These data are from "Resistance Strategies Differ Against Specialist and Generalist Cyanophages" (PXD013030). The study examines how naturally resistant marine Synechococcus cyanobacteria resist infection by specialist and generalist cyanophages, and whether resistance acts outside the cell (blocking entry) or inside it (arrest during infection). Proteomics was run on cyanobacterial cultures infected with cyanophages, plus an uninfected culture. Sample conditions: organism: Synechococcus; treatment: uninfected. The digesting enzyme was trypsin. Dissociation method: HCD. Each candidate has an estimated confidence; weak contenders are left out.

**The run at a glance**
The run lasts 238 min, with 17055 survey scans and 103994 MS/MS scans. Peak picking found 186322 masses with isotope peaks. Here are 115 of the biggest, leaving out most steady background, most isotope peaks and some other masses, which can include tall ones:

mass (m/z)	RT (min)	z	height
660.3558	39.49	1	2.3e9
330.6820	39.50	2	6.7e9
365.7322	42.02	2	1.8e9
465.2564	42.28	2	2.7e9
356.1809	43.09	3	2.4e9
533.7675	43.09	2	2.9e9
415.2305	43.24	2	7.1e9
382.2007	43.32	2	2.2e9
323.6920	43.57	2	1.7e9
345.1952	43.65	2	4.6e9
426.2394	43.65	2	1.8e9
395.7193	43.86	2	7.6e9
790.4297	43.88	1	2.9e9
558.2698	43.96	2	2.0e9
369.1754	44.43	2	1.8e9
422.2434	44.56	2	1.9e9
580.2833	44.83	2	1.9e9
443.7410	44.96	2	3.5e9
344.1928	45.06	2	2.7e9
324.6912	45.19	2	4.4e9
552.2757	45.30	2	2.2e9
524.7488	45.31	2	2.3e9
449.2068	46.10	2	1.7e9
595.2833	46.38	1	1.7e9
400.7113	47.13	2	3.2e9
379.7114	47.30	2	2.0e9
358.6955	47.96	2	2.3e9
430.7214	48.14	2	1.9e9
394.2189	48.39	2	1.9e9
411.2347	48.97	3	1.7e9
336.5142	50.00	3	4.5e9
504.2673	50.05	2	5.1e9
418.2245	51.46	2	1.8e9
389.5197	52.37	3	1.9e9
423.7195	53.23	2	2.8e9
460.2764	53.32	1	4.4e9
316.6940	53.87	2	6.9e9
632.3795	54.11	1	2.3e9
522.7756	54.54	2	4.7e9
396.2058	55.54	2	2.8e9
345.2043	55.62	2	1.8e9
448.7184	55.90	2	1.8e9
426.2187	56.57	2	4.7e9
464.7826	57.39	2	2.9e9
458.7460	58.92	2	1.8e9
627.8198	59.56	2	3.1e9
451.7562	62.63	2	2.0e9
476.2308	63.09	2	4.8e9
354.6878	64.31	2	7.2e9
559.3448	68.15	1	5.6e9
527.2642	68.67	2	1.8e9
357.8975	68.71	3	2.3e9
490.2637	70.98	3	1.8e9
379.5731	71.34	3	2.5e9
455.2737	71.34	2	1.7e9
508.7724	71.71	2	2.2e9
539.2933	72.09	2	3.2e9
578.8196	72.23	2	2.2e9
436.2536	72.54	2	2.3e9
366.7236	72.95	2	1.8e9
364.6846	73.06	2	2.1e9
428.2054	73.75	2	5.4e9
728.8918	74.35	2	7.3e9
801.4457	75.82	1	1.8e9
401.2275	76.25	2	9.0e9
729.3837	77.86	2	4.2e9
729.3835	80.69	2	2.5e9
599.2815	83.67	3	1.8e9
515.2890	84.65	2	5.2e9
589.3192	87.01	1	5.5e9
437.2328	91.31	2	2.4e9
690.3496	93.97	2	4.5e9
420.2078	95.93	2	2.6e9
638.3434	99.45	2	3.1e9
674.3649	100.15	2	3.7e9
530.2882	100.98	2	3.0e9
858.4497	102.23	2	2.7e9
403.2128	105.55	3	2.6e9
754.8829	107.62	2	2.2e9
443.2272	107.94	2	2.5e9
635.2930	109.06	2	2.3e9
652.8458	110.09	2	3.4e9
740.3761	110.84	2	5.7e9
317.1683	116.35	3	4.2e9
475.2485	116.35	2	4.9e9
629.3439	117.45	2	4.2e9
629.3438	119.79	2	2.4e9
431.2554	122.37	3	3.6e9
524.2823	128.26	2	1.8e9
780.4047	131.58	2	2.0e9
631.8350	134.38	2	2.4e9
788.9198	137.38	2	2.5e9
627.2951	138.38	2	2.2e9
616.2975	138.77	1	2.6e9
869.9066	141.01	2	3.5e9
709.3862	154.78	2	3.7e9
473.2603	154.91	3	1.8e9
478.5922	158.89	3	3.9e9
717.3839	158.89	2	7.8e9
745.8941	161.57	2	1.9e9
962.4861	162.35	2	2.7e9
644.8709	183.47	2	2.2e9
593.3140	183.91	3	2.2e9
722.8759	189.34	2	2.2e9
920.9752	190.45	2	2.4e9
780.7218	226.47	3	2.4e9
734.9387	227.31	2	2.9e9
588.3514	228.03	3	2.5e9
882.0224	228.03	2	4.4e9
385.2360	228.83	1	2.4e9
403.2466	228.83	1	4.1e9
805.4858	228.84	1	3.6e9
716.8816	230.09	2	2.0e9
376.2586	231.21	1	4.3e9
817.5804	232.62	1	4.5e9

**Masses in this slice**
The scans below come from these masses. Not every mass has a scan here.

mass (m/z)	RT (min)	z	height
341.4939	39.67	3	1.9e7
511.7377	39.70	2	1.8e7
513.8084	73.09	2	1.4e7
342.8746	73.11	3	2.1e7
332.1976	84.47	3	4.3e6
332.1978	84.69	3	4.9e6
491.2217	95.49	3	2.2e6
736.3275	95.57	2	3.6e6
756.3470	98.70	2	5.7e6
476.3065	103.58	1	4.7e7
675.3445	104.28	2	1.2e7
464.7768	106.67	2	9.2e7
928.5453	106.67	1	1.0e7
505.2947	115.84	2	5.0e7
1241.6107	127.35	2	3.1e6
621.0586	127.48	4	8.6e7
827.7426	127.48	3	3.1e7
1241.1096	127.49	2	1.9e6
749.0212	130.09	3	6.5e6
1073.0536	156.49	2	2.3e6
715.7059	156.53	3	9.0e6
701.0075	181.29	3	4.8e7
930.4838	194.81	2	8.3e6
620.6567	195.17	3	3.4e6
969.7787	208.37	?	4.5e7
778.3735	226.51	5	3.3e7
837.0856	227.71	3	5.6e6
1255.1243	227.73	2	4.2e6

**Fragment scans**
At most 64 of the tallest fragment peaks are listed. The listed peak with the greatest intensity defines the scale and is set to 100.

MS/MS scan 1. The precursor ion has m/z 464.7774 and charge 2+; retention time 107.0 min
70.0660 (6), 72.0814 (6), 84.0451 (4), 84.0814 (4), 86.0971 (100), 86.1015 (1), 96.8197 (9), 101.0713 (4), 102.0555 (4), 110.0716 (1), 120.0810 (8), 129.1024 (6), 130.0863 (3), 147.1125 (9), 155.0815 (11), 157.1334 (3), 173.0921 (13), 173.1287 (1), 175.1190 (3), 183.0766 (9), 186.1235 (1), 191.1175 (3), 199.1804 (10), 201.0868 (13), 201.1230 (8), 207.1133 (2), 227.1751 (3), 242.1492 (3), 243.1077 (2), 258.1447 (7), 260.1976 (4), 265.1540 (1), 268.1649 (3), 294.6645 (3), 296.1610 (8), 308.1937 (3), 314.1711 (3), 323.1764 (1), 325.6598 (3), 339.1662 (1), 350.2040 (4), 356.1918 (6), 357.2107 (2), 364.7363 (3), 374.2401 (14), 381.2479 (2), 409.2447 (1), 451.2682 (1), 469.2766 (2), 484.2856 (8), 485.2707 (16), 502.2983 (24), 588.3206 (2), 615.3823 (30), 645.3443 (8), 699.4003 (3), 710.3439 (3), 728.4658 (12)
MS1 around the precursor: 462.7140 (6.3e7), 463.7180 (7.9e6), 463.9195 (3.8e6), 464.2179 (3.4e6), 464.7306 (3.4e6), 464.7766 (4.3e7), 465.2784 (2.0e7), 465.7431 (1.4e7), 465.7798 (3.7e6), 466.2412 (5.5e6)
Candidate sequences: {"EALLQNLK": 0.99}
Identified fragments: immonium E-H2O at 84.0451 | immonium K-NH3 at 84.0814 | immonium L/I at 86.0971 | immonium Q at 101.0713 | a1 at 102.0555 | y1-H2O at 129.1024 | y1-NH3 at 130.0863 | y1 at 147.1125 | a2 at 173.0921 | b2-H2O at 183.0766 | int LL-CO at 199.1804 | b2 at 201.0868 | int LL at 227.1751 | int LQ at 242.1492 | int QN at 243.1077 | y2 at 260.1976 | b3-H2O at 296.1610 | y5++ at 308.1937 | b3 at 314.1711 | int LQN at 356.1918 | y3-NH3 at 357.2107 | y6++ at 364.7363 | y3 at 374.2401 | b4-H2O at 409.2447 | int LLQN at 469.2766 | y4-H2O at 484.2856 | y4-NH3 at 485.2707 | y4 at 502.2983 | y5 at 615.3823 | y6 at 728.4658

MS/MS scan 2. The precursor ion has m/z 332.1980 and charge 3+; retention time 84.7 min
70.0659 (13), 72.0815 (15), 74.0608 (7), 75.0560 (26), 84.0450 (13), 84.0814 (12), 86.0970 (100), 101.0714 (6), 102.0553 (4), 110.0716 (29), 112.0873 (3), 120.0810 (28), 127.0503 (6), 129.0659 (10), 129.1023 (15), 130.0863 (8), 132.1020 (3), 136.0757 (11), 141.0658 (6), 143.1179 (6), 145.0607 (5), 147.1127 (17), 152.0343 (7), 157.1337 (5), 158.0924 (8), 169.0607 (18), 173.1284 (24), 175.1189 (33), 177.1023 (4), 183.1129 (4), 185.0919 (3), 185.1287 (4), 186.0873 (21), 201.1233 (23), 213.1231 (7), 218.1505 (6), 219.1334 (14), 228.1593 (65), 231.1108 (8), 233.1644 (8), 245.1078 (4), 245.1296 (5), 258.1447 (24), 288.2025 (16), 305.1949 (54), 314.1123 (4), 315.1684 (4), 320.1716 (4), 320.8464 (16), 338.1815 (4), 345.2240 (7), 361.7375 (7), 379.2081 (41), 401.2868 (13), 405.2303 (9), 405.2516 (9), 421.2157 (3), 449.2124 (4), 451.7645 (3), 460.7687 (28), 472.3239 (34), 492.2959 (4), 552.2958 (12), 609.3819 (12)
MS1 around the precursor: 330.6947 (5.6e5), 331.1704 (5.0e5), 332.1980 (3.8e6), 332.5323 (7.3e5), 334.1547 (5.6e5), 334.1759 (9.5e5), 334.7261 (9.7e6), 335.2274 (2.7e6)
Candidate sequences: {"GQSLHALLR": 0.99}
Identified fragments: immonium Q-NH3 at 84.0450 | immonium L/I at 86.0970 | immonium Q at 101.0714 | immonium H at 110.0716 | immonium R-NH3 at 112.0873 | int AL-CO at 157.1337 | a2 at 158.0924 | b2-NH3 at 169.0607 | int SL-CO at 173.1284 | y1 at 175.1189 | int SL-H2O at 183.1129 | int AL at 185.1287 | b2 at 186.0873 | int SL at 201.1233 | y2 at 288.2025 | y5++ at 305.1949 | int SLH-H2O at 320.1716 | int SLH at 338.1815 | y6++ at 361.7375 | y3 at 401.2868 | y7++ at 405.2516 | y8-NH3++ at 460.7687 | y4 at 472.3239 | y5 at 609.3819

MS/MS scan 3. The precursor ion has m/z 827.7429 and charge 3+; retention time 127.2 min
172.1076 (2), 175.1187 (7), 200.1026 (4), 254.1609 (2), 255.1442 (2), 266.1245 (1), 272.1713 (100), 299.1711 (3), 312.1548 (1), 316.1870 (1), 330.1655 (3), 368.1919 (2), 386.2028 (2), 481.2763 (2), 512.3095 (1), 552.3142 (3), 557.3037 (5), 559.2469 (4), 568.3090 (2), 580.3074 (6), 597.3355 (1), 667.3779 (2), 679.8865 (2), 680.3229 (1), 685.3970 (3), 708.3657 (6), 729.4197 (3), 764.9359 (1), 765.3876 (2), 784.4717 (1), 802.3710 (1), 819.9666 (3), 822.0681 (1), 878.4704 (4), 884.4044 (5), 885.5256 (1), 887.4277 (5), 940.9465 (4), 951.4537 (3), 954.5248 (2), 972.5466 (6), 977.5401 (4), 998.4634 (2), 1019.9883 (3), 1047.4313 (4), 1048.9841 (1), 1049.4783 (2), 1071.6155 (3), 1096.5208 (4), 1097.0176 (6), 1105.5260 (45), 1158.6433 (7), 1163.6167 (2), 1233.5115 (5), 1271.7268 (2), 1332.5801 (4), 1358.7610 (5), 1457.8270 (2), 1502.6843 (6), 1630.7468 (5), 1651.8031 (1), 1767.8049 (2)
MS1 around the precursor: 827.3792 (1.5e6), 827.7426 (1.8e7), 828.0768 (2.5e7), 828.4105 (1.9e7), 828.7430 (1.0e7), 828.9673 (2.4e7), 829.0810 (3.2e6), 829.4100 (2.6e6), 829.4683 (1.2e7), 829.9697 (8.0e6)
Candidate sequences: {"ITDLHQGIVWGTNTDATDRDPR": 0.99}
Identified fragments: y1 at 175.1187 | y2-H2O at 254.1609 | y2-NH3 at 255.1442 | int HQ at 266.1245 | y2 at 272.1713 | int QGI at 299.1711 | b3-H2O at 312.1548 | b3 at 330.1655 | a5 at 552.3142 | b5 at 580.3074 | b6 at 708.3657 | b7 at 765.3876 | y14++ at 802.3710 | prec-NH3+++ at 822.0681 | b8 at 878.4704 | y16++ at 887.4277 | y17++ at 951.4537 | b9 at 977.5401 | y18++ at 1019.9883 | b20-H2O++ at 1096.5208 | b20-NH3++ at 1097.0176 | b20++ at 1105.5260 | b10 at 1163.6167 | b15 at 1651.8031

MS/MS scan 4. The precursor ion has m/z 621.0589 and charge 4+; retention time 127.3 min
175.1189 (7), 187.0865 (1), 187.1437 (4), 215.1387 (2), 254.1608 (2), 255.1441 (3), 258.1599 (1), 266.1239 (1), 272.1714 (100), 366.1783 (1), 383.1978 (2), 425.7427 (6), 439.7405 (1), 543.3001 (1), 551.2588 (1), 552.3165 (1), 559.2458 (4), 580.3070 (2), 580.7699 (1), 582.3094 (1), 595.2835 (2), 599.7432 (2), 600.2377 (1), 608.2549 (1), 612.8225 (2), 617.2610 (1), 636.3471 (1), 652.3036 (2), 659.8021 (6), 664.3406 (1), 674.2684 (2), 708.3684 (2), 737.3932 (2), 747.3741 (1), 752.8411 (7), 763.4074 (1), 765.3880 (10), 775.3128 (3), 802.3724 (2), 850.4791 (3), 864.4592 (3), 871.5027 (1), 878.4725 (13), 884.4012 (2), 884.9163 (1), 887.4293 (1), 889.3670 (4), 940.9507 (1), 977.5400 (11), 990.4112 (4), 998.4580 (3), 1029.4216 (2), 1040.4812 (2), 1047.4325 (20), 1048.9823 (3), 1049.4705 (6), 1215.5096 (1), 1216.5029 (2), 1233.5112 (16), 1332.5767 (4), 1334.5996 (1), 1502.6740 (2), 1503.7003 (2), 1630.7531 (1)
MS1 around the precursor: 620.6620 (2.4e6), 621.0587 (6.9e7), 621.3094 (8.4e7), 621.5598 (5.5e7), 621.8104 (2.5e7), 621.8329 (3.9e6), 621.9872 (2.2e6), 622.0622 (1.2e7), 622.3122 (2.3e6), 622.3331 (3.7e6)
Same neutral mass as scan 3, in a different charge state and at about the same time. Shared peaks include scan 3's b6, b7, b8, b9, y1, y2, y14++ and y16++.
Candidate sequences: {"ITDLHQGIVWGTNTDATDRDPR": 0.99}
Identified fragments: y1 at 175.1189 | a2 at 187.1437 | b2 at 215.1387 | y2-H2O at 254.1608 | y2-NH3 at 255.1441 | int HQ at 266.1239 | y2 at 272.1714 | int DLH at 366.1783 | b7++ at 383.1978 | b8++ at 439.7405 | y4 at 543.3001 | a5 at 552.3165 | b5 at 580.3070 | y10++ at 580.7699 | b10++ at 582.3094 | y12++ at 659.8021 | b6 at 708.3684 | a7 at 737.3932 | b7-H2O at 747.3741 | y13++ at 752.8411 | b7 at 765.3880 | y14++ at 802.3724 | a8 at 850.4791 | b8 at 878.4725 | y16++ at 887.4293 | b9 at 977.5400

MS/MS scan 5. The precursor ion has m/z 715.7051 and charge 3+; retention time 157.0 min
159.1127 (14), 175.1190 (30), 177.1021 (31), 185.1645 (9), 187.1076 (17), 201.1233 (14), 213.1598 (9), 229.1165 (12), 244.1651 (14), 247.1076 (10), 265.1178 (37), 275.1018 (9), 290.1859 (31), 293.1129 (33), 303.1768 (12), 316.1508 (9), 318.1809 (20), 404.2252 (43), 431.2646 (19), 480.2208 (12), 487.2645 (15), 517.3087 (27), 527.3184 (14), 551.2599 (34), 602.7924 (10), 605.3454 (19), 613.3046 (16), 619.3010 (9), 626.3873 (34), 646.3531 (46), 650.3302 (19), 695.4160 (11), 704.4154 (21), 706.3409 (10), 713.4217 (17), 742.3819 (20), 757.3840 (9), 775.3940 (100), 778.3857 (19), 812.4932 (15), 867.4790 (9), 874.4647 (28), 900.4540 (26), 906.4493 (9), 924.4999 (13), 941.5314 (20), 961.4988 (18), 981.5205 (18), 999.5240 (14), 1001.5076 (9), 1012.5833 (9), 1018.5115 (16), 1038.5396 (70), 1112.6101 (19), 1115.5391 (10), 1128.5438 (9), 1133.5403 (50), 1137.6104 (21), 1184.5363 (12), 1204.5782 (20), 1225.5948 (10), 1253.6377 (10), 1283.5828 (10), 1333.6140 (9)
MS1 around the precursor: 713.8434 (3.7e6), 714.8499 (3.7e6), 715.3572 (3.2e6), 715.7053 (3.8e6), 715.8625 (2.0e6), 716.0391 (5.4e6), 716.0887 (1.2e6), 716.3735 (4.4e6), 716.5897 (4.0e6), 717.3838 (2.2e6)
Candidate sequences: {"DKGLLVSVEAN[Deamidated]GSVEEITQR": 0.99}
Identified fragments: int VS-CO at 159.1127 | y1 at 175.1190 | int LV-CO at 185.1645 | int VS at 187.1076 | int VE-CO at 201.1233 | int LV at 213.1598 | int VE at 229.1165 | y2 at 303.1768 | int SVE at 316.1508 | y3 at 404.2252 | y4 at 517.3087 | b5 at 527.3184 | y11++ at 602.7924 | b6 at 626.3873 | y5 at 646.3531 | b7-H2O at 695.4160 | b7 at 713.4217 | y6-H2O at 757.3840 | y6 at 775.3940 | b8 at 812.4932 | y7 at 874.4647 | b9-NH3 at 924.4999 | b9 at 941.5314 | y8 at 961.4988 | y9 at 1018.5115 | y10-H2O at 1115.5391 | y10 at 1133.5403 | y11 at 1204.5782 | b13-H2O at 1253.6377 | y12 at 1333.6140

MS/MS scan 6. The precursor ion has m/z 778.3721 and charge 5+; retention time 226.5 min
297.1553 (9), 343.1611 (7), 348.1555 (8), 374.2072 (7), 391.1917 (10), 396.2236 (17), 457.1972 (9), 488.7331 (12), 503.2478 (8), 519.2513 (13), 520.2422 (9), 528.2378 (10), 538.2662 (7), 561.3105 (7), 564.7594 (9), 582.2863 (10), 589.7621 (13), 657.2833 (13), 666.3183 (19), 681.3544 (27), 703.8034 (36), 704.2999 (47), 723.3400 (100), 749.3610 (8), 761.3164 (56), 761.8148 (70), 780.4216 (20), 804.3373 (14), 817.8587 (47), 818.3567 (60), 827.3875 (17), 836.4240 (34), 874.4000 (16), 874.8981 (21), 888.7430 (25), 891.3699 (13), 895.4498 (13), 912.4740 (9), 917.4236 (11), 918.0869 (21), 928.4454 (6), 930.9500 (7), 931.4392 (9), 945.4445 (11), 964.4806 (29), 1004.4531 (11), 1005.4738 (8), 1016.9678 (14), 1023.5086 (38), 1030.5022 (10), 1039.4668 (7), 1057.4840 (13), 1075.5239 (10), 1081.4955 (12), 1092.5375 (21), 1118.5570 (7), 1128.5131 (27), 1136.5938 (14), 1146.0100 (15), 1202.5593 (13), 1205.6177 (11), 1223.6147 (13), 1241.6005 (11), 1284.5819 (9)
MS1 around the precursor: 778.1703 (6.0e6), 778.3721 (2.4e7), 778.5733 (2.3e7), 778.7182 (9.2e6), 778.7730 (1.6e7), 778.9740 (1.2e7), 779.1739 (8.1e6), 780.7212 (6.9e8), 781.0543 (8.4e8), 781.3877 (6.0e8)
Candidate sequences: {"AGPAVDAVVDQISPYLEEGDLLIDGGNSDYHDTERR with an M+1 precursor": 0.99}
Identified fragments: b4 at 297.1553 | int VDQ at 343.1611 | int SPY at 348.1555 | int PYL at 374.2072 | b5 at 396.2236 | y7++ at 488.7331 | int PYLE at 503.2478 | y4 at 561.3105 | b7 at 582.2863 | y9++ at 589.7621 | b8 at 681.3544 | y12++ at 703.8034 | y12++ 13C at 704.2999 | y13++ at 761.3164 | y13++ 13C at 761.8148 | b9 at 780.4216 | y14++ at 817.8587 | y14++ 13C at 818.3567 | y15++ at 874.4000 | y15++ 13C at 874.8981 | y23+++ at 888.7430 | b10 at 895.4498 | y16++ at 930.9500 | y18++ at 1016.9678 | b11 at 1023.5086 | y19++ at 1081.4955 | b12 at 1136.5938 | y20++ at 1146.0100 | y21++ at 1202.5593 | b13-H2O at 1205.6177 | b13 at 1223.6147

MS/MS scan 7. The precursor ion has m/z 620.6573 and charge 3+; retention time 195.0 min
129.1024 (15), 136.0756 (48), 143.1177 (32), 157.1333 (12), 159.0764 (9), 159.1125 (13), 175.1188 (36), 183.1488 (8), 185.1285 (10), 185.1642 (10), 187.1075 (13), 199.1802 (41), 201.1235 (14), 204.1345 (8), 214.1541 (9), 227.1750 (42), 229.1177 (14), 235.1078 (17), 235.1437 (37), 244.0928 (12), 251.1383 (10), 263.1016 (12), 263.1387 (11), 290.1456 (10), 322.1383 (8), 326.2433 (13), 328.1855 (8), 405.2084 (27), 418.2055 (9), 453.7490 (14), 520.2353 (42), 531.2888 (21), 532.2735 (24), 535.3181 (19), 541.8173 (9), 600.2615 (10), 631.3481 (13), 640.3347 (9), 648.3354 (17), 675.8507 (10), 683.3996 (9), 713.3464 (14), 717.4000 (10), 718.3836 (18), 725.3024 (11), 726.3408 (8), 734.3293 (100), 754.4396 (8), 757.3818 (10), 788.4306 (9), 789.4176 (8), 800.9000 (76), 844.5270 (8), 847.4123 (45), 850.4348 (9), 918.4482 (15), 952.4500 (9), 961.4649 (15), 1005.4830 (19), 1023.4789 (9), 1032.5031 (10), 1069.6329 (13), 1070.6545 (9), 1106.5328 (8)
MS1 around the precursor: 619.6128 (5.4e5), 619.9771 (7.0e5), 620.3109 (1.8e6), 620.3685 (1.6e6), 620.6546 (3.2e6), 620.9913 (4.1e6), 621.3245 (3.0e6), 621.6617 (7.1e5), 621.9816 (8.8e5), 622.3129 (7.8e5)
Candidate sequences: {"LLVLDEATSALDVDTER": 0.99}
Identified fragments: y1 at 175.1188 | a2 at 199.1802 | b2 at 227.1750 | b3 at 326.2433 | int VLD at 328.1855 | y3 at 405.2084 | y4 at 520.2353 | b6 at 683.3996 | y6 at 734.3293 | b7 at 754.4396 | y7 at 847.4123 | y8 at 918.4482 | y9 at 1005.4830 | y10 at 1106.5328

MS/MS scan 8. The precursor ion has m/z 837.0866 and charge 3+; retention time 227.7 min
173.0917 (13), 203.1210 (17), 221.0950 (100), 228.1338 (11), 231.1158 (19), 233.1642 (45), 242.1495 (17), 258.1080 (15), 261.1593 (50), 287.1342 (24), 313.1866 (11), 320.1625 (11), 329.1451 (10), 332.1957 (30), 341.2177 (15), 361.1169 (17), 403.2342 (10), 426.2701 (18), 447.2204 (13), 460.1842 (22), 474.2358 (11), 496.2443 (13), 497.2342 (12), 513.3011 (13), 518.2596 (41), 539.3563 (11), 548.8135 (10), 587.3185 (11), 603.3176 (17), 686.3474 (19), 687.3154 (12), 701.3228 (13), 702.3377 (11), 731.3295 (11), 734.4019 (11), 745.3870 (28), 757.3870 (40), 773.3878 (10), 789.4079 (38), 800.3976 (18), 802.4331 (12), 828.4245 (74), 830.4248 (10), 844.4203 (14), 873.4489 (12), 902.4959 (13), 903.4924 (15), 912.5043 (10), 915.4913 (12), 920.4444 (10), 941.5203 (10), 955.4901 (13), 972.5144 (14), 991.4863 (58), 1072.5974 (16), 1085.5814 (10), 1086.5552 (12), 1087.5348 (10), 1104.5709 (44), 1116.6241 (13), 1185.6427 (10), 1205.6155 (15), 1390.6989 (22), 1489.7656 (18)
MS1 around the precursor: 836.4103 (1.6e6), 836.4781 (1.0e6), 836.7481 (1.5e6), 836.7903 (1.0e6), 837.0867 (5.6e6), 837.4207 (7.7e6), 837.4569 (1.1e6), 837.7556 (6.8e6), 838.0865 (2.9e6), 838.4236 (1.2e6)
Candidate sequences: {"FLAADPAAAYITGQVLQVDGGMVMA": 0.99}
Identified fragments: int MV-CO at 203.1210 | y2 at 221.0950 | int QV at 228.1338 | int MV at 231.1158 | a2 at 233.1642 | int LQ at 242.1495 | int AAD at 258.1080 | b2 at 261.1593 | int TGQ at 287.1342 | y3 at 320.1625 | int VDGG at 329.1451 | b3 at 332.1957 | int QVL at 341.2177 | int DGGM at 361.1169 | b4 at 403.2342 | int PAAAY at 474.2358 | b5 at 518.2596 | int PAAAYI at 587.3185 | b7 at 686.3474 | b8 at 757.3870 | b9 at 828.4245 | b10 at 991.4863 | b11-H2O at 1086.5552 | b11 at 1104.5709 | b12 at 1205.6155 | b14 at 1390.6989 | b15 at 1489.7656

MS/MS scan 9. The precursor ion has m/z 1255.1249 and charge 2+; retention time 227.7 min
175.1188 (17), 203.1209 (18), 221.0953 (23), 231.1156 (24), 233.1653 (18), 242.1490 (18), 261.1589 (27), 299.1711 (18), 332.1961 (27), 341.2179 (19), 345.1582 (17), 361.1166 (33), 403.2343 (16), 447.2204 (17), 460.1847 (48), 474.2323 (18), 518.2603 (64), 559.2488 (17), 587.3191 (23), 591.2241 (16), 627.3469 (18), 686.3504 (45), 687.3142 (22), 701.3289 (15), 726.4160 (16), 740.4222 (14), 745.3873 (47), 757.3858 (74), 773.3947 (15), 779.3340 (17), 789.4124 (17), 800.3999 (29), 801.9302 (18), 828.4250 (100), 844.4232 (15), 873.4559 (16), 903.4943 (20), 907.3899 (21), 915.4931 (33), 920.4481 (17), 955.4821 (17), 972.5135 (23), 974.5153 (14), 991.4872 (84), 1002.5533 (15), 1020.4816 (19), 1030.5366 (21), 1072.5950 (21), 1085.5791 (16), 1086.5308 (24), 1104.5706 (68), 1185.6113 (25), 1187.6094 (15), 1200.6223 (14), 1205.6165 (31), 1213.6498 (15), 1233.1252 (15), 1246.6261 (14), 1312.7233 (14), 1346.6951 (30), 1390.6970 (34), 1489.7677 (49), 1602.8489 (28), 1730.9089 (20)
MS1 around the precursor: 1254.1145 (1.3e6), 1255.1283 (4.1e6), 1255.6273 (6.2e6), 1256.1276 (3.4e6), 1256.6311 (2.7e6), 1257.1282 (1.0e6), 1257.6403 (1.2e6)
The same neutral mass as scan 8, in a different charge state and at about the same time. The peaks in common include scan 8's b8, b9, b10, b11, b12, b14, b15 and y2.
Candidate sequences: {"FLAADPAAAYITGQVLQVDGGMVMA": 0.99}
Identified fragments: int MV-CO at 203.1209 | y2 at 221.0953 | int MV at 231.1156 | a2 at 233.1653 | int LQ at 242.1490 | b2 at 261.1589 | b3 at 332.1961 | int QVL at 341.2179 | int GGMV at 345.1582 | int DGGM at 361.1166 | b4 at 403.2343 | int PAAAY at 474.2323 | b5 at 518.2603 | int PAAAYI at 587.3191 | b7 at 686.3504 | b8 at 757.3858 | y8 at 779.3340 | b9 at 828.4250 | b10 at 991.4872 | y10 at 1020.4816 | b11 at 1104.5706 | b12-H2O at 1187.6094 | b12 at 1205.6165 | b14 at 1390.6970 | b15 at 1489.7677 | b16 at 1602.8489 | b17 at 1730.9089

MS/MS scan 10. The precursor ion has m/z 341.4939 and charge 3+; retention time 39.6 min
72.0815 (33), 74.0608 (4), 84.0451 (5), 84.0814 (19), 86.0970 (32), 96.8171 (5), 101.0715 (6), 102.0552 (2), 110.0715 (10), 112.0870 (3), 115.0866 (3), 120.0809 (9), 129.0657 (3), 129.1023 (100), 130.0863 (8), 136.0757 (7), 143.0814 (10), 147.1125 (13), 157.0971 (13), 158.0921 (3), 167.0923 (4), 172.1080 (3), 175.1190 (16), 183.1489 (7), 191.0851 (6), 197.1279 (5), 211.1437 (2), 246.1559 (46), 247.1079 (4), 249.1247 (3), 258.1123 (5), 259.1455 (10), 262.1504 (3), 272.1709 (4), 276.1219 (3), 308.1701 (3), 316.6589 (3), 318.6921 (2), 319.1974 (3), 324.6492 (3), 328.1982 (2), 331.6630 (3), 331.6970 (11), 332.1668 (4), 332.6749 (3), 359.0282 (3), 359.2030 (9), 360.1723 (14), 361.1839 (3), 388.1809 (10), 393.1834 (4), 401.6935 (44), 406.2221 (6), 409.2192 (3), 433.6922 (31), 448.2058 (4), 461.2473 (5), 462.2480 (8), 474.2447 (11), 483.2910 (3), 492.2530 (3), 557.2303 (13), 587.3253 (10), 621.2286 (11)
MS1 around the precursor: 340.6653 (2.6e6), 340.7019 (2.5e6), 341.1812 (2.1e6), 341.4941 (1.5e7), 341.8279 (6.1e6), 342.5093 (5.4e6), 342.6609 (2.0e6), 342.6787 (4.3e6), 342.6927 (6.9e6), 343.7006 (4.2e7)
Candidate sequences: {"GVM[Oxidation]SDRDAR": 0.99}
Identified fragments: immonium V at 72.0815 | immonium R-NH3 at 112.0870 | a2 at 129.1023 | b2 at 157.0971 | y1-NH3 at 158.0921 | y1 at 175.1190 | y2 at 246.1559 | y4++ at 259.1455 | y5++ at 316.6589 | y6++ at 360.1723 | y3 at 361.1839 | y7-CH4SO++ at 401.6935 | y7++ at 433.6922

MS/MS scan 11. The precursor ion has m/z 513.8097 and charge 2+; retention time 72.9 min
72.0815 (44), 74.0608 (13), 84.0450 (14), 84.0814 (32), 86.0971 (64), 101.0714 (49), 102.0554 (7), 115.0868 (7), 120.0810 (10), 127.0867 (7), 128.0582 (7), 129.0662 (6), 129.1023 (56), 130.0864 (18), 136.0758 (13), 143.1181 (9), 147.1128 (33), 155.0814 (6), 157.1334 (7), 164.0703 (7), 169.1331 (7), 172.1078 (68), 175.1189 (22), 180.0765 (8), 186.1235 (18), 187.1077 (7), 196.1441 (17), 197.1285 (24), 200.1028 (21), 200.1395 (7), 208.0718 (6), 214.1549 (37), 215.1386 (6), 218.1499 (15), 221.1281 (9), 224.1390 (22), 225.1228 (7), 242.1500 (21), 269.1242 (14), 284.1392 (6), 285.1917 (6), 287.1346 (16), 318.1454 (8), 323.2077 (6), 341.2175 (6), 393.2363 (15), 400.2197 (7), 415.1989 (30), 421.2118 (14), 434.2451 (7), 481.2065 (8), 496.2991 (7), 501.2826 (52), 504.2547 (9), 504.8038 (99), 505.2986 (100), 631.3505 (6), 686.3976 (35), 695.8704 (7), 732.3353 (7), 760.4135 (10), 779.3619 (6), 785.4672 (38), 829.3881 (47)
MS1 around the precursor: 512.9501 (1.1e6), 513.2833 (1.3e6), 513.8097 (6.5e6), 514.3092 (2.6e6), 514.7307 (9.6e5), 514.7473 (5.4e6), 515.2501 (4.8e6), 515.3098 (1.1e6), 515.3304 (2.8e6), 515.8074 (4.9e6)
Candidate sequences: {"QLVGKPWAK": 0.95}
Identified fragments: immonium V at 72.0815 | immonium Q-NH3 at 84.0450 | immonium K-NH3 at 84.0814 | immonium L/I at 86.0971 | a1 at 101.0714 | y1-H2O at 129.1023 | y1-NH3 at 130.0864 | y1 at 147.1128 | int GK at 186.1235 | y2-H2O at 200.1395 | a2 at 214.1549 | y2 at 218.1499 | b2-H2O at 224.1390 | b2-NH3 at 225.1228 | b2 at 242.1500 | int PW at 284.1392 | int VGK at 285.1917 | b3-H2O at 323.2077 | b3 at 341.2175 | y7++ at 393.2363 | y4 at 501.2826 | prec-H2O++ at 504.8038 | prec-NH3++ at 505.2986 | y6 at 686.3976 | y7 at 785.4672

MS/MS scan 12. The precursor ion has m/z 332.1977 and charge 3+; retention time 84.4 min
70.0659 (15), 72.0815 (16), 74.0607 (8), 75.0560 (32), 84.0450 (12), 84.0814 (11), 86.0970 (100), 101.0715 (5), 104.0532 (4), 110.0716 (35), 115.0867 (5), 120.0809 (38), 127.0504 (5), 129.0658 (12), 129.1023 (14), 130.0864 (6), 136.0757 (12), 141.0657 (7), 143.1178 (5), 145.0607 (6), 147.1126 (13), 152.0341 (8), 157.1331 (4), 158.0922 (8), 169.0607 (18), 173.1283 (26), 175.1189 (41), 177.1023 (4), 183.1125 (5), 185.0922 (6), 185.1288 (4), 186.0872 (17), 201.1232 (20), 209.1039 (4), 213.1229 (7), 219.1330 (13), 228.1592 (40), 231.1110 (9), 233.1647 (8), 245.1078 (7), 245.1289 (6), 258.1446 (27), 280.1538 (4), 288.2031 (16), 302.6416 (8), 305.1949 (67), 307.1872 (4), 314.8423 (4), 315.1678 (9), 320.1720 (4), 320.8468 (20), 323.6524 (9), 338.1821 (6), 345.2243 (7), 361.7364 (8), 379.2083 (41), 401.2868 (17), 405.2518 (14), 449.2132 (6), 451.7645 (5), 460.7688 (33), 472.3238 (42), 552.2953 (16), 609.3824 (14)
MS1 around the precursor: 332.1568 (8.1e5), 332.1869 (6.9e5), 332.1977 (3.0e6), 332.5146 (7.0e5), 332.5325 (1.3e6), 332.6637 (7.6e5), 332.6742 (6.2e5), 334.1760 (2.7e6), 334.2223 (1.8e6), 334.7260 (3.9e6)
Same precursor as scan 2 and at about the same time. Recurring here: scan 2's y1, y2, y3, y4, y5, y5++, y6++ and y7++.
Candidate sequences: {"GQSLHALLR": 0.99}
Identified fragments: immonium Q-NH3 at 84.0450 | immonium L/I at 86.0970 | immonium Q at 101.0715 | immonium H at 110.0716 | int AL-CO at 157.1331 | a2 at 158.0922 | b2-NH3 at 169.0607 | int SL-CO at 173.1283 | y1 at 175.1189 | int SL-H2O at 183.1125 | int AL at 185.1288 | b2 at 186.0872 | int SL at 201.1232 | int HA at 209.1039 | y2 at 288.2031 | y5++ at 305.1949 | int SLH-H2O at 320.1720 | int SLH at 338.1821 | y6++ at 361.7364 | y3 at 401.2868 | y7++ at 405.2518 | y8-NH3++ at 460.7688 | y4 at 472.3238 | y5 at 609.3824

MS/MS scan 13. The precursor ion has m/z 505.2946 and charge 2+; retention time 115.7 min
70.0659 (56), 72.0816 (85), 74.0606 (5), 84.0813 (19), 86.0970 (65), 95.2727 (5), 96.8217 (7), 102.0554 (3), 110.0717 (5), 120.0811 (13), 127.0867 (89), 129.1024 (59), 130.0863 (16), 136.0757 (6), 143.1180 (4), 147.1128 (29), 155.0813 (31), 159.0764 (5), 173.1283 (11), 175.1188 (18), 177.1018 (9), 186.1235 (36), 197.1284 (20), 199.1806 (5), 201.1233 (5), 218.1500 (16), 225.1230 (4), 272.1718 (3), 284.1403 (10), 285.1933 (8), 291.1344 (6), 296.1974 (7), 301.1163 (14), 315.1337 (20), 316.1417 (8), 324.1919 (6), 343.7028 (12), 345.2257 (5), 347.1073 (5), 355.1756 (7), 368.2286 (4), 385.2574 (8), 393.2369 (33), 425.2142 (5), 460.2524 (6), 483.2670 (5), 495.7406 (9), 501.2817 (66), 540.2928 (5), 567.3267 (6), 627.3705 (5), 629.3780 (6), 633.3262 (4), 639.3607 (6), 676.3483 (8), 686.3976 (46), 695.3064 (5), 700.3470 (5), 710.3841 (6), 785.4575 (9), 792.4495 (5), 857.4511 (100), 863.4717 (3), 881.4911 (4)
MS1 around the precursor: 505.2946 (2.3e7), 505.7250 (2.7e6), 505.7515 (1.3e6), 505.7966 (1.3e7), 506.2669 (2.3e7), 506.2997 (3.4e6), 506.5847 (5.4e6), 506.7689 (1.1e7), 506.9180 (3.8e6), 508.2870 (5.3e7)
Against scan 11, this peptide measures about 17.03 Da lighter. Shared peaks include that scan's y1, y2, y4, y6 and y7++. Shifted by that mass: scan 11's b2 to 225.1230, b3 to 324.1919.
Candidate sequences: {"[Gln->pyro-Glu]-QLVGKPWAK": 0.99}
Identified fragments: immonium P at 70.0659 | immonium V at 72.0816 | immonium K-NH3 at 84.0813 | immonium L/I at 86.0970 | y1-H2O at 129.1024 | y1-NH3 at 130.0863 | y1 at 147.1128 | int GK at 186.1235 | a2 at 197.1284 | y2-NH3 at 201.1233 | y2 at 218.1500 | b2 at 225.1230 | int PW at 284.1403 | int VGK at 285.1933 | a3 at 296.1974 | b3 at 324.1919 | y6++ at 343.7028 | int PWA at 355.1756 | y7++ at 393.2369 | y4 at 501.2817 | y5 at 629.3780 | y6 at 686.3976 | b8 at 863.4717

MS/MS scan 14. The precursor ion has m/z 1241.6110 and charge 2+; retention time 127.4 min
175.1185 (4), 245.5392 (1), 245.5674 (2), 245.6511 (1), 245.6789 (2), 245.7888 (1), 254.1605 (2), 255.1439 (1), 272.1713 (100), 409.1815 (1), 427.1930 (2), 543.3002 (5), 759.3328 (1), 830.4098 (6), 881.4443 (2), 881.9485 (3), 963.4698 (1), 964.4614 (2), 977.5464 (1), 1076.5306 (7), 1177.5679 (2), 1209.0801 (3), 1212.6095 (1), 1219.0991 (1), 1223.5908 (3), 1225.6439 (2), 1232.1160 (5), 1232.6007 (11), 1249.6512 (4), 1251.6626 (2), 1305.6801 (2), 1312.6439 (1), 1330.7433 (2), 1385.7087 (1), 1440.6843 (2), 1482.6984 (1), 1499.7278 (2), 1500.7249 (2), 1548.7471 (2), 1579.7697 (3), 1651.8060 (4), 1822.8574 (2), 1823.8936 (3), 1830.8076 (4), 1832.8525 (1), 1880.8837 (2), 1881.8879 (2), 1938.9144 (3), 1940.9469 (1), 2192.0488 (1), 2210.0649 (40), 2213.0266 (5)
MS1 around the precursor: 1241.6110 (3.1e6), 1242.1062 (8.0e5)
Candidate sequences: {"ITDLHQGIVWGTNTDATDRDPR with an M+1 precursor": 0.90}
Identified fragments: y1 at 175.1185 | y2-H2O at 254.1605 | y2-NH3 at 255.1439 | y2 at 272.1713 | y4 at 543.3002 | y7 at 830.4098 | b9 at 977.5464 | y19++ at 1076.5306 | prec-H2O++ at 1232.1160 | prec-NH3++ at 1232.6007 | b15 at 1651.8060 | b17 at 1823.8936 | b18 at 1938.9144 | b20-H2O at 2192.0488 | b20 at 2210.0649

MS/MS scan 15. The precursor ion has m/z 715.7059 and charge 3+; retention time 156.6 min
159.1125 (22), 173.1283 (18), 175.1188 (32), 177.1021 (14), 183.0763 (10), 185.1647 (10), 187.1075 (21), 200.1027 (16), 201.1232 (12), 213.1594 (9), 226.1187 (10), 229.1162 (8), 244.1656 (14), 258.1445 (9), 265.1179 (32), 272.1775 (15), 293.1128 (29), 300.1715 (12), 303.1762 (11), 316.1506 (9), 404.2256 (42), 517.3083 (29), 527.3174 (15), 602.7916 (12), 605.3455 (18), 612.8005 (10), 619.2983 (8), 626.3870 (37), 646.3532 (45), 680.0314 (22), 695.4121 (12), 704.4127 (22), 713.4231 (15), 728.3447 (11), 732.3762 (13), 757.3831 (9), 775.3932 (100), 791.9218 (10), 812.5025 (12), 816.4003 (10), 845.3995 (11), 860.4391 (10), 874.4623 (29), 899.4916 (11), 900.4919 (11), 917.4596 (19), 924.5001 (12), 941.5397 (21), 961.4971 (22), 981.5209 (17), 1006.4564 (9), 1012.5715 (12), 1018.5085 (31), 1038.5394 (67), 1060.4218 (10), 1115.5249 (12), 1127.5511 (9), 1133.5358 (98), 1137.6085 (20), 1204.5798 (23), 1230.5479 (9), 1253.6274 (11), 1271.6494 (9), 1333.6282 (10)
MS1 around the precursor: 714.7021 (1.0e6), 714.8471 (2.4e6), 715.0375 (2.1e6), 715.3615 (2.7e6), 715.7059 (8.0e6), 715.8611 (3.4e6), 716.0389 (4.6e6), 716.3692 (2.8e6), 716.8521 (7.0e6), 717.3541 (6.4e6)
The same precursor as scan 5 and at about the same time. Recurring here: that scan's y6, y7, y8, y9, y10, y11, y11++ and y12.
Candidate sequences: {"DKGLLVSVEAN[Deamidated]GSVEEITQR": 0.99}
Identified fragments: int VS-CO at 159.1125 | y1 at 175.1188 | int LV-CO at 185.1647 | int VS at 187.1075 | int VE-CO at 201.1232 | int LV at 213.1594 | b2-H2O at 226.1187 | int VE at 229.1162 | y2 at 303.1762 | int SVE at 316.1506 | y3 at 404.2256 | y4 at 517.3083 | b5 at 527.3174 | y11++ at 602.7916 | b6 at 626.3870 | y5 at 646.3532 | b7-H2O at 695.4121 | b7 at 713.4231 | y6-H2O at 757.3831 | y6 at 775.3932 | y7 at 874.4623 | b9-NH3 at 924.5001 | b9 at 941.5397 | y8 at 961.4971 | b10 at 1012.5715 | y9 at 1018.5085 | y10-H2O at 1115.5249 | y10 at 1133.5358 | y11 at 1204.5798 | b13-H2O at 1253.6274 | b13 at 1271.6494 | y12 at 1333.6282

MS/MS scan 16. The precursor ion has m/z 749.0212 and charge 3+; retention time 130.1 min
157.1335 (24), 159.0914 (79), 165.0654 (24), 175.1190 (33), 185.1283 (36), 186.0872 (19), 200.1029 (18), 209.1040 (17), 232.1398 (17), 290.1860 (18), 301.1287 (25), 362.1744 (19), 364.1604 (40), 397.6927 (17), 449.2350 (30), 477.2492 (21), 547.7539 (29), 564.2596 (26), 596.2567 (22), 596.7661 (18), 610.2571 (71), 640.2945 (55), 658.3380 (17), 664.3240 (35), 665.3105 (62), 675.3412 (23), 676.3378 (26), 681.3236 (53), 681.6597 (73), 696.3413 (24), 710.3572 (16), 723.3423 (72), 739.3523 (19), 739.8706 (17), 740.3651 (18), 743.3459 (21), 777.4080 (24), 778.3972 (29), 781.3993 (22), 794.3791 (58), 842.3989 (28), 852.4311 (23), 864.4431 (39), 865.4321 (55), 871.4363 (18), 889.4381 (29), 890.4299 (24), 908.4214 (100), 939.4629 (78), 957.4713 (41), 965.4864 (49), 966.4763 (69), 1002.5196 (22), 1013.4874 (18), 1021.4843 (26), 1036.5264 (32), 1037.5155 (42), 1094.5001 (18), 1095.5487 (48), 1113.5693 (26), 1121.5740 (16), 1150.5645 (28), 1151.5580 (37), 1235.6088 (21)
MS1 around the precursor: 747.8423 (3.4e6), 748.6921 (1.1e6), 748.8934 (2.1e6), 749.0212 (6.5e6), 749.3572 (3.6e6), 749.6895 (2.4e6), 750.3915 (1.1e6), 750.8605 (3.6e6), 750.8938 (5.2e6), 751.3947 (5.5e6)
Candidate sequences: {"HADATNIANWNATSITN[Deamidated]NSTK": 0.95}
Identified fragments: int IA-CO at 157.1335 | int IA at 185.1283 | int AN at 186.0872 | b2 at 209.1040 | int NW at 301.1287 | b7++ at 362.1744 | b8++ at 397.6927 | y4 at 449.2350 | b10++ at 547.7539 | y5 at 564.2596 | b11-NH3++ at 596.2567 | b6 at 610.2571 | b12++ at 640.2945 | y6 at 665.3105 | b7 at 723.3423 | prec-NH3+++ at 743.3459 | y7 at 778.3972 | b8 at 794.3791 | y8 at 865.4321 | b9 at 908.4214 | y9 at 966.4763 | y10 at 1037.5155 | b10 at 1094.5001 | y11 at 1151.5580

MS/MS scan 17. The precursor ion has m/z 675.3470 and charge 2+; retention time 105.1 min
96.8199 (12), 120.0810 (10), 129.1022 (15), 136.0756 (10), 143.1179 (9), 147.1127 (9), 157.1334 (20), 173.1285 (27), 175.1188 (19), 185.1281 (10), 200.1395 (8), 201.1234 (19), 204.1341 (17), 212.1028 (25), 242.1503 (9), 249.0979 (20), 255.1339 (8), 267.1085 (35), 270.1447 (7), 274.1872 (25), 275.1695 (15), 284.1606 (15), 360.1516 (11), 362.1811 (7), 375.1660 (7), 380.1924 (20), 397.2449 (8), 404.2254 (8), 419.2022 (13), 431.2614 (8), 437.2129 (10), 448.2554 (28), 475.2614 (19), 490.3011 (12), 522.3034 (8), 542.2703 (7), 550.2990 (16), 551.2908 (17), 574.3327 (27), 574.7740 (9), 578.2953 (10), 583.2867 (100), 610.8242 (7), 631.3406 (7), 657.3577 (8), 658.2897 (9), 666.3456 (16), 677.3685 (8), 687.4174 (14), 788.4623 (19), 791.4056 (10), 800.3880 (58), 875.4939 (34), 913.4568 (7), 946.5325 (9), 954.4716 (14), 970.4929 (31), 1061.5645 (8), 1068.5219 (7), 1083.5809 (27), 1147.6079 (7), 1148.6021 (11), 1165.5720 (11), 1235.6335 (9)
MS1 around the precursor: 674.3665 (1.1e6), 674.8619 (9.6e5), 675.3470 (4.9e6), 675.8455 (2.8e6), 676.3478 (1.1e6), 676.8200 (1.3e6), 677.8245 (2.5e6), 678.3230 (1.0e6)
Candidate sequences: {"EHLGLPNAEDVR": 0.99}
Identified fragments: y1 at 175.1188 | b2-H2O at 249.0979 | b2 at 267.1085 | y2 at 274.1872 | b3-H2O at 362.1811 | b3 at 380.1924 | b4-H2O at 419.2022 | b4 at 437.2129 | a5 at 522.3034 | b5 at 550.2990 | y11++ at 610.8242 | y7 at 800.3880 | y9 at 970.4929 | y10 at 1083.5809
Probable co-eluting peptide: ISSNASTIVASAAR, 2+, precursor 674.37. Ions: b2 at 201.1234 | y4 at 404.2254 | y5 at 475.2614 | y6 at 574.3327 | y7 at 687.4174 | y8 at 788.4623 | y9 at 875.4939 | y10 at 946.5325 | y12 at 1147.6079

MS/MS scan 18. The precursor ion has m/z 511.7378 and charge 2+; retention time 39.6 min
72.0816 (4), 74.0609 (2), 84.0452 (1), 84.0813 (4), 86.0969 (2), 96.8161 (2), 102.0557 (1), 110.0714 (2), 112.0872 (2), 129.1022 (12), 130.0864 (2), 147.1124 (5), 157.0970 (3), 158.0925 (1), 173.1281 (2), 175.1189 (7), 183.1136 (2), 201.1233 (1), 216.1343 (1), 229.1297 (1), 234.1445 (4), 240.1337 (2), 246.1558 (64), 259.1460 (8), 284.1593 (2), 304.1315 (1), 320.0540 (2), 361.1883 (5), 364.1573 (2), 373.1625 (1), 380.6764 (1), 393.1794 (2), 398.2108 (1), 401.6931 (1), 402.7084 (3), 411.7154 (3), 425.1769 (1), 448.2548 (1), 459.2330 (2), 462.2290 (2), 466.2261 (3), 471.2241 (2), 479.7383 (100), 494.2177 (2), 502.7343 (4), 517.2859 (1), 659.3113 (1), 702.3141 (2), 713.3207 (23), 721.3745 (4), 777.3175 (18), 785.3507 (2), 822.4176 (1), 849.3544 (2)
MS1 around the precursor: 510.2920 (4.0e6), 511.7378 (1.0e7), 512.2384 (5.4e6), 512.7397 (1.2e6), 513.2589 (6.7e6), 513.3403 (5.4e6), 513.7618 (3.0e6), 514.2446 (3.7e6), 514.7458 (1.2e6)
The same neutral mass as scan 10, at another charge and at about the same time. The peaks in common include that scan's b2, y1, y2, y3 and y4++.
Candidate sequences: {"GVM[Oxidation]SDRDAR": 0.99}
Identified fragments: immonium V at 72.0816 | immonium R-NH3 at 112.0872 | a2 at 129.1022 | b2 at 157.0970 | y1-NH3 at 158.0925 | y1 at 175.1189 | y2-NH3 at 229.1297 | b3-CH4SO at 240.1337 | y2 at 246.1558 | y4++ at 259.1460 | b3 at 304.1315 | y3 at 361.1883 | y7-NH3++ at 425.1769 | prec-CH4SO++ at 479.7383 | prec-H2O++ at 502.7343 | y4 at 517.2859 | y6-NH3 at 702.3141 | b7-CH4SO at 713.3207 | b7 at 777.3175 | y7-NH3 at 849.3544

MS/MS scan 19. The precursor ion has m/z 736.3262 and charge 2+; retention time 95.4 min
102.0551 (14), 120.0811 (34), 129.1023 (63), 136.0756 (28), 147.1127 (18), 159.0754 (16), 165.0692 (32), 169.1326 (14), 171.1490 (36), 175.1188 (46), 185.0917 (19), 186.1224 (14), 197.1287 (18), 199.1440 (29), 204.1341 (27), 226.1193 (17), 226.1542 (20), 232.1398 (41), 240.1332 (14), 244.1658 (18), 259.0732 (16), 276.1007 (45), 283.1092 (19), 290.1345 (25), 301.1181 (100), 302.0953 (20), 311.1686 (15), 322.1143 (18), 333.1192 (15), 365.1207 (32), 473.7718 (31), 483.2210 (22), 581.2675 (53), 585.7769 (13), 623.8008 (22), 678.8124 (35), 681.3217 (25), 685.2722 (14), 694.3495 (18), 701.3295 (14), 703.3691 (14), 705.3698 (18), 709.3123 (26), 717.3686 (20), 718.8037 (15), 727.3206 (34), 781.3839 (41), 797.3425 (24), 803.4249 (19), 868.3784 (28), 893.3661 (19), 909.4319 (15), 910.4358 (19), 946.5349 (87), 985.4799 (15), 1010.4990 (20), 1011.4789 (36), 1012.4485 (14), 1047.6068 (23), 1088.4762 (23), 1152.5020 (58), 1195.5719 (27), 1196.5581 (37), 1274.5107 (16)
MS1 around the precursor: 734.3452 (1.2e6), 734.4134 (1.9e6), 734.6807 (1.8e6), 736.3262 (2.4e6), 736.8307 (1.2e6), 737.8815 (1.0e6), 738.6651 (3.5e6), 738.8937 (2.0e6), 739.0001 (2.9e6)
Candidate sequences: {"M[Oxidation]QGQTQ[Deamidated]SISFDGR": 0.90, "M[Oxidation]QGQ[Deamidated]TQSISFDGR": 0.05}
Positional isomers that this scan does not fully resolve.
Identified fragments, assuming the first: immonium F at 120.0811 | y1 at 175.1188 | y2 at 232.1398 | b2-NH3 at 259.0732 | b2 at 276.1007 | b3 at 333.1192 | y5 at 581.2675 | y6 at 694.3495 | prec-H2O++ at 727.3206 | y7 at 781.3839 | y8 at 910.4358 | y9 at 1011.4789 | y11 at 1196.5581

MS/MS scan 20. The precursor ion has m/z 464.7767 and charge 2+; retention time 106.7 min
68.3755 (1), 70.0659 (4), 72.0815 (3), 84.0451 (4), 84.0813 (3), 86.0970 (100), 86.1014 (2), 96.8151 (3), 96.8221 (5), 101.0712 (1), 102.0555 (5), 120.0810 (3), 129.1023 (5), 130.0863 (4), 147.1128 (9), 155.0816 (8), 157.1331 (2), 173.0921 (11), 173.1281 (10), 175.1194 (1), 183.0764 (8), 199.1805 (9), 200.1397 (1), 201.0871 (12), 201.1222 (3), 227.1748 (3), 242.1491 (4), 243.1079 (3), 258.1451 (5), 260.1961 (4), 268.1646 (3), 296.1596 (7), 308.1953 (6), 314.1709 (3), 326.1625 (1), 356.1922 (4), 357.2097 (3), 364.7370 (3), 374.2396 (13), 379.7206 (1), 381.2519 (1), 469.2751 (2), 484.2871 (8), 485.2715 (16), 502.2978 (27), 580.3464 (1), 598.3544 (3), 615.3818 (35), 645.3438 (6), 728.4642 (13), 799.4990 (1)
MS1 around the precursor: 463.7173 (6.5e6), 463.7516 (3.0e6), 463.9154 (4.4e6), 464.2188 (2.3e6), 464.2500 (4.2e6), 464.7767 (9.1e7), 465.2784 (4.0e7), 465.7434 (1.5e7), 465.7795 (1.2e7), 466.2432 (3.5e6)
Same precursor as scan 1 and at about the same time. The peaks in common include scan 1's y1, y2, y3, y4, y5, y5++, y6 and y6++.
Candidate sequences: {"EALLQNLK": 0.99}
Identified fragments: immonium E-H2O at 84.0451 | immonium K-NH3 at 84.0813 | immonium L/I at 86.0970 | immonium Q at 101.0712 | a1 at 102.0555 | y1-H2O at 129.1023 | y1-NH3 at 130.0863 | y1 at 147.1128 | a2 at 173.0921 | b2-H2O at 183.0764 | int LL-CO at 199.1805 | b2 at 201.0871 | int LL at 227.1748 | int LQ at 242.1491 | int QN at 243.1079 | y2 at 260.1961 | b3-H2O at 296.1596 | y5++ at 308.1953 | b3 at 314.1709 | int LQN at 356.1922 | y3-NH3 at 357.2097 | y6++ at 364.7370 | y3 at 374.2396 | int LLQN at 469.2751 | y4-H2O at 484.2871 | y4-NH3 at 485.2715 | y4 at 502.2978 | y5-NH3 at 598.3544 | y5 at 615.3818 | y6 at 728.4642 | y7 at 799.4990

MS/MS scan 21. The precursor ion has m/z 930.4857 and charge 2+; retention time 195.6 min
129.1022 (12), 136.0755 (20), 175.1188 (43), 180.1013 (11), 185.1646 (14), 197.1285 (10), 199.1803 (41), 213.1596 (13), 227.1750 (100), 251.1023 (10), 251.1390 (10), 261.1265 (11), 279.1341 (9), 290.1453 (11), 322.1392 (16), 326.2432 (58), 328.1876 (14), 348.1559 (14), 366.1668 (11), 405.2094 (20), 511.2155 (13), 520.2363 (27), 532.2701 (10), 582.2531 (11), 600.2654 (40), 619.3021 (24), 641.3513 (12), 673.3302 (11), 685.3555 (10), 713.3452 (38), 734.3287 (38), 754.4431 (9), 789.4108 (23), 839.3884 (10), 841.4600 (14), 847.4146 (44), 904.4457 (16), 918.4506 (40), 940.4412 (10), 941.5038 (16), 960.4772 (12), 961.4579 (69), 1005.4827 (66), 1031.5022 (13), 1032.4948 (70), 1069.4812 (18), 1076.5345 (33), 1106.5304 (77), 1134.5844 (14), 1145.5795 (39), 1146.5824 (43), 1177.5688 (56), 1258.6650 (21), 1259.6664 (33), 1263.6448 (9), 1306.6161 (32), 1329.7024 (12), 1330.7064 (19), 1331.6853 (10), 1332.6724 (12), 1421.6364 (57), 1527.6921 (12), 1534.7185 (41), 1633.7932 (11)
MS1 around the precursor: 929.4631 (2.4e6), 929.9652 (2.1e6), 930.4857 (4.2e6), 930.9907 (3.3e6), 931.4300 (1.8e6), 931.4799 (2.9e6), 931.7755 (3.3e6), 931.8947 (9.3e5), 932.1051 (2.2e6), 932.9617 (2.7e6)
The same neutral mass as scan 7, at another charge. Shared peaks include scan 7's y1, y3, y4, y6, y7, y8, y9 and y10.
Candidate sequences: {"LLVLDEATSALDVDTER": 0.99}
Identified fragments: y1 at 175.1188 | int LV-CO at 185.1646 | a2 at 199.1803 | int LV at 213.1596 | b2 at 227.1750 | b3 at 326.2432 | int VLD at 328.1876 | y3 at 405.2094 | y4 at 520.2363 | y5 at 619.3021 | y6 at 734.3287 | y7 at 847.4146 | y8 at 918.4506 | y9 at 1005.4827 | y10 at 1106.5304 | y11 at 1177.5688 | y12 at 1306.6161 | y13 at 1421.6364 | y14 at 1534.7185 | y15 at 1633.7932

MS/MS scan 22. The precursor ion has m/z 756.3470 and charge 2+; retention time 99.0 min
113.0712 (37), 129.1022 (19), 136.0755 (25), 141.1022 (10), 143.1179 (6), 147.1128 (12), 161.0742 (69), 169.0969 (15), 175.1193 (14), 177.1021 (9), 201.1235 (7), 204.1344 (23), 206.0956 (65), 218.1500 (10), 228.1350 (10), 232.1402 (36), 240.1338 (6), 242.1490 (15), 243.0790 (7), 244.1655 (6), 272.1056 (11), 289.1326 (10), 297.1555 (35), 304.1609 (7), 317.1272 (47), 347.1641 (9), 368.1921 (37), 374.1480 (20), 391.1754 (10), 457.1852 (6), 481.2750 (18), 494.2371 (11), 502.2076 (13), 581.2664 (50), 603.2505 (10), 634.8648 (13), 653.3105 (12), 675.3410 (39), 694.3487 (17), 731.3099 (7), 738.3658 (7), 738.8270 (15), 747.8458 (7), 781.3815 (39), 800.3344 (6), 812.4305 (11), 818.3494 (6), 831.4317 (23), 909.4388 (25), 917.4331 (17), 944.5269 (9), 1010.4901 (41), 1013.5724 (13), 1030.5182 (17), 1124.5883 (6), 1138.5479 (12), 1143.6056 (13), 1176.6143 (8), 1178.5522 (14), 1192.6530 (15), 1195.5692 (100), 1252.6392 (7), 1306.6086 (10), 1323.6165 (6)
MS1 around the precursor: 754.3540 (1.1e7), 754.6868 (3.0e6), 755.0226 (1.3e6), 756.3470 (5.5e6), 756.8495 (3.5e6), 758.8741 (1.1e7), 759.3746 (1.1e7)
Against scan 19, the neutral mass is about 40.04 Da heavier. Recurring here: scan 19's y1, y2, y5, y6 and y7.
Candidate sequences: {"[Carbamidomethyl]-MQGQTQSISFDGR": 0.85, "something else": 0.15}
Identified fragments: a1 at 161.0742 | y1 at 175.1193 | int SI at 201.1235 | y2 at 232.1402 | a2 at 289.1326 | b2 at 317.1272 | y3 at 347.1641 | b3 at 374.1480 | y4 at 494.2371 | b4 at 502.2076 | y5 at 581.2664 | b5 at 603.2505 | y12-H2O++ at 653.3105 | y6 at 694.3487 | b6 at 731.3099 | y7 at 781.3815 | b7-H2O at 800.3344 | b7 at 818.3494 | y8 at 909.4388 | y9 at 1010.4901 | y10 at 1138.5479 | y11-NH3 at 1178.5522 | y11 at 1195.5692 | y12-NH3 at 1306.6086 | y12 at 1323.6165

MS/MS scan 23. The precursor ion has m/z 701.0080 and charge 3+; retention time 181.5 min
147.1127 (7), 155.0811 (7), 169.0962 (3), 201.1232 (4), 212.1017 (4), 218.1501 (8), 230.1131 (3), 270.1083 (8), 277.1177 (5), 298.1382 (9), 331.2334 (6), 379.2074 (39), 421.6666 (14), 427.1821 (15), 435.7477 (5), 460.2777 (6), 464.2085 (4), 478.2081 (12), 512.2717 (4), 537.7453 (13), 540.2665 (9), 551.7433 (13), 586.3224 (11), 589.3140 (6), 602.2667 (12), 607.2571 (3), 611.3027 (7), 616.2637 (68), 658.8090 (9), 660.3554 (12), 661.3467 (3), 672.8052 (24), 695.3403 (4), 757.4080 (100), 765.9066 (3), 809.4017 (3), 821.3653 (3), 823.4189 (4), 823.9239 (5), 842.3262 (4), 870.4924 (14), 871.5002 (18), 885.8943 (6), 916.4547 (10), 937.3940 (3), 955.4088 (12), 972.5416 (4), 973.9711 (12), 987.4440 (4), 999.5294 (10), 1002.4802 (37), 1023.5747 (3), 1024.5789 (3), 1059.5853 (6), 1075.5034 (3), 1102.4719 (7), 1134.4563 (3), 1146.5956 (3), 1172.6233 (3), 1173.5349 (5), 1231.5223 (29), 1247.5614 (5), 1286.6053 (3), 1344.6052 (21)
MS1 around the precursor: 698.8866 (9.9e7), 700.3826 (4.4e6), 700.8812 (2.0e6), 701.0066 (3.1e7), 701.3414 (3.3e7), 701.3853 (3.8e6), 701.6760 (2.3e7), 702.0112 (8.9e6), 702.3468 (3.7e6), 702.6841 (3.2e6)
Candidate sequences: {"PGDGEDRDLFELPAEELAK": 0.99}
Identified fragments: y1 at 147.1127 | b2 at 155.0811 | int PA at 169.0962 | y2-NH3 at 201.1232 | y2 at 218.1501 | b3 at 270.1083 | int FE at 277.1177 | int PAE at 298.1382 | y3 at 331.2334 | y7++ at 379.2074 | b8++ at 421.6666 | int PAEE at 427.1821 | y8++ at 435.7477 | y4 at 460.2777 | b9++ at 478.2081 | int PAEEL at 540.2665 | b10++ at 551.7433 | y5 at 589.3140 | b11-H2O++ at 607.2571 | y16+++ at 611.3027 | b11++ at 616.2637 | y6 at 660.3554 | b12++ at 672.8052 | y7 at 757.4080 | y13++ at 765.9066 | b15++ at 821.3653 | y14++ at 823.4189 | y14++ 13C at 823.9239 | b8 at 842.3262 | y8 at 870.4924 | b16++ at 885.8943 | y16++ at 916.4547 | b9-H2O at 937.3940 | b9 at 955.4088 | y17++ at 973.9711 | y9 at 999.5294 | y18++ at 1002.4802 | b10 at 1102.4719 | y10 at 1146.5956 | b11 at 1231.5223 | b12 at 1344.6052

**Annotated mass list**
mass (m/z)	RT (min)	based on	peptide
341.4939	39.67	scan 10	GVM[Oxidation]SDRDAR
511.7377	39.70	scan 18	GVM[Oxidation]SDRDAR
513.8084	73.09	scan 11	QLVGKPWAK
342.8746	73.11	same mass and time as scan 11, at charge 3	QLVGKPWAK
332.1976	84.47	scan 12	GQSLHALLR
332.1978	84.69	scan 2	GQSLHALLR
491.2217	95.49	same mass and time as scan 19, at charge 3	M[Oxidation]QGQTQ[Deamidated]SISFDGR (site uncertain)
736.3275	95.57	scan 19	M[Oxidation]QGQTQ[Deamidated]SISFDGR (site uncertain)
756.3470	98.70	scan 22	[Carbamidomethyl]-MQGQTQSISFDGR
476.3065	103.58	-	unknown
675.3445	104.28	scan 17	EHLGLPNAEDVR
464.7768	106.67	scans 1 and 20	EALLQNLK
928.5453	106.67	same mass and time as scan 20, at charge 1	EALLQNLK
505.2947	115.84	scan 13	[Gln->pyro-Glu]-QLVGKPWAK
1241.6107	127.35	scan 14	ITDLHQGIVWGTNTDATDRDPR with an M+1 precursor
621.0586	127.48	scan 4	ITDLHQGIVWGTNTDATDRDPR
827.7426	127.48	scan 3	ITDLHQGIVWGTNTDATDRDPR
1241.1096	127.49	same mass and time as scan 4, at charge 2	ITDLHQGIVWGTNTDATDRDPR
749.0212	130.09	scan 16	HADATNIANWNATSITN[Deamidated]NSTK
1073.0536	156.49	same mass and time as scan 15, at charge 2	DKGLLVSVEAN[Deamidated]GSVEEITQR
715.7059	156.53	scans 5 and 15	DKGLLVSVEAN[Deamidated]GSVEEITQR
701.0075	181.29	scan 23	PGDGEDRDLFELPAEELAK
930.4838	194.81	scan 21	LLVLDEATSALDVDTER
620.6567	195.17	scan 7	LLVLDEATSALDVDTER
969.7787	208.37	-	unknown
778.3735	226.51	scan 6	AGPAVDAVVDQISPYLEEGDLLIDGGNSDYHDTERR with an M+1 precursor
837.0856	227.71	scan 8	FLAADPAAAYITGQVLQVDGGMVMA
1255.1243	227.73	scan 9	FLAADPAAAYITGQVLQVDGGMVMA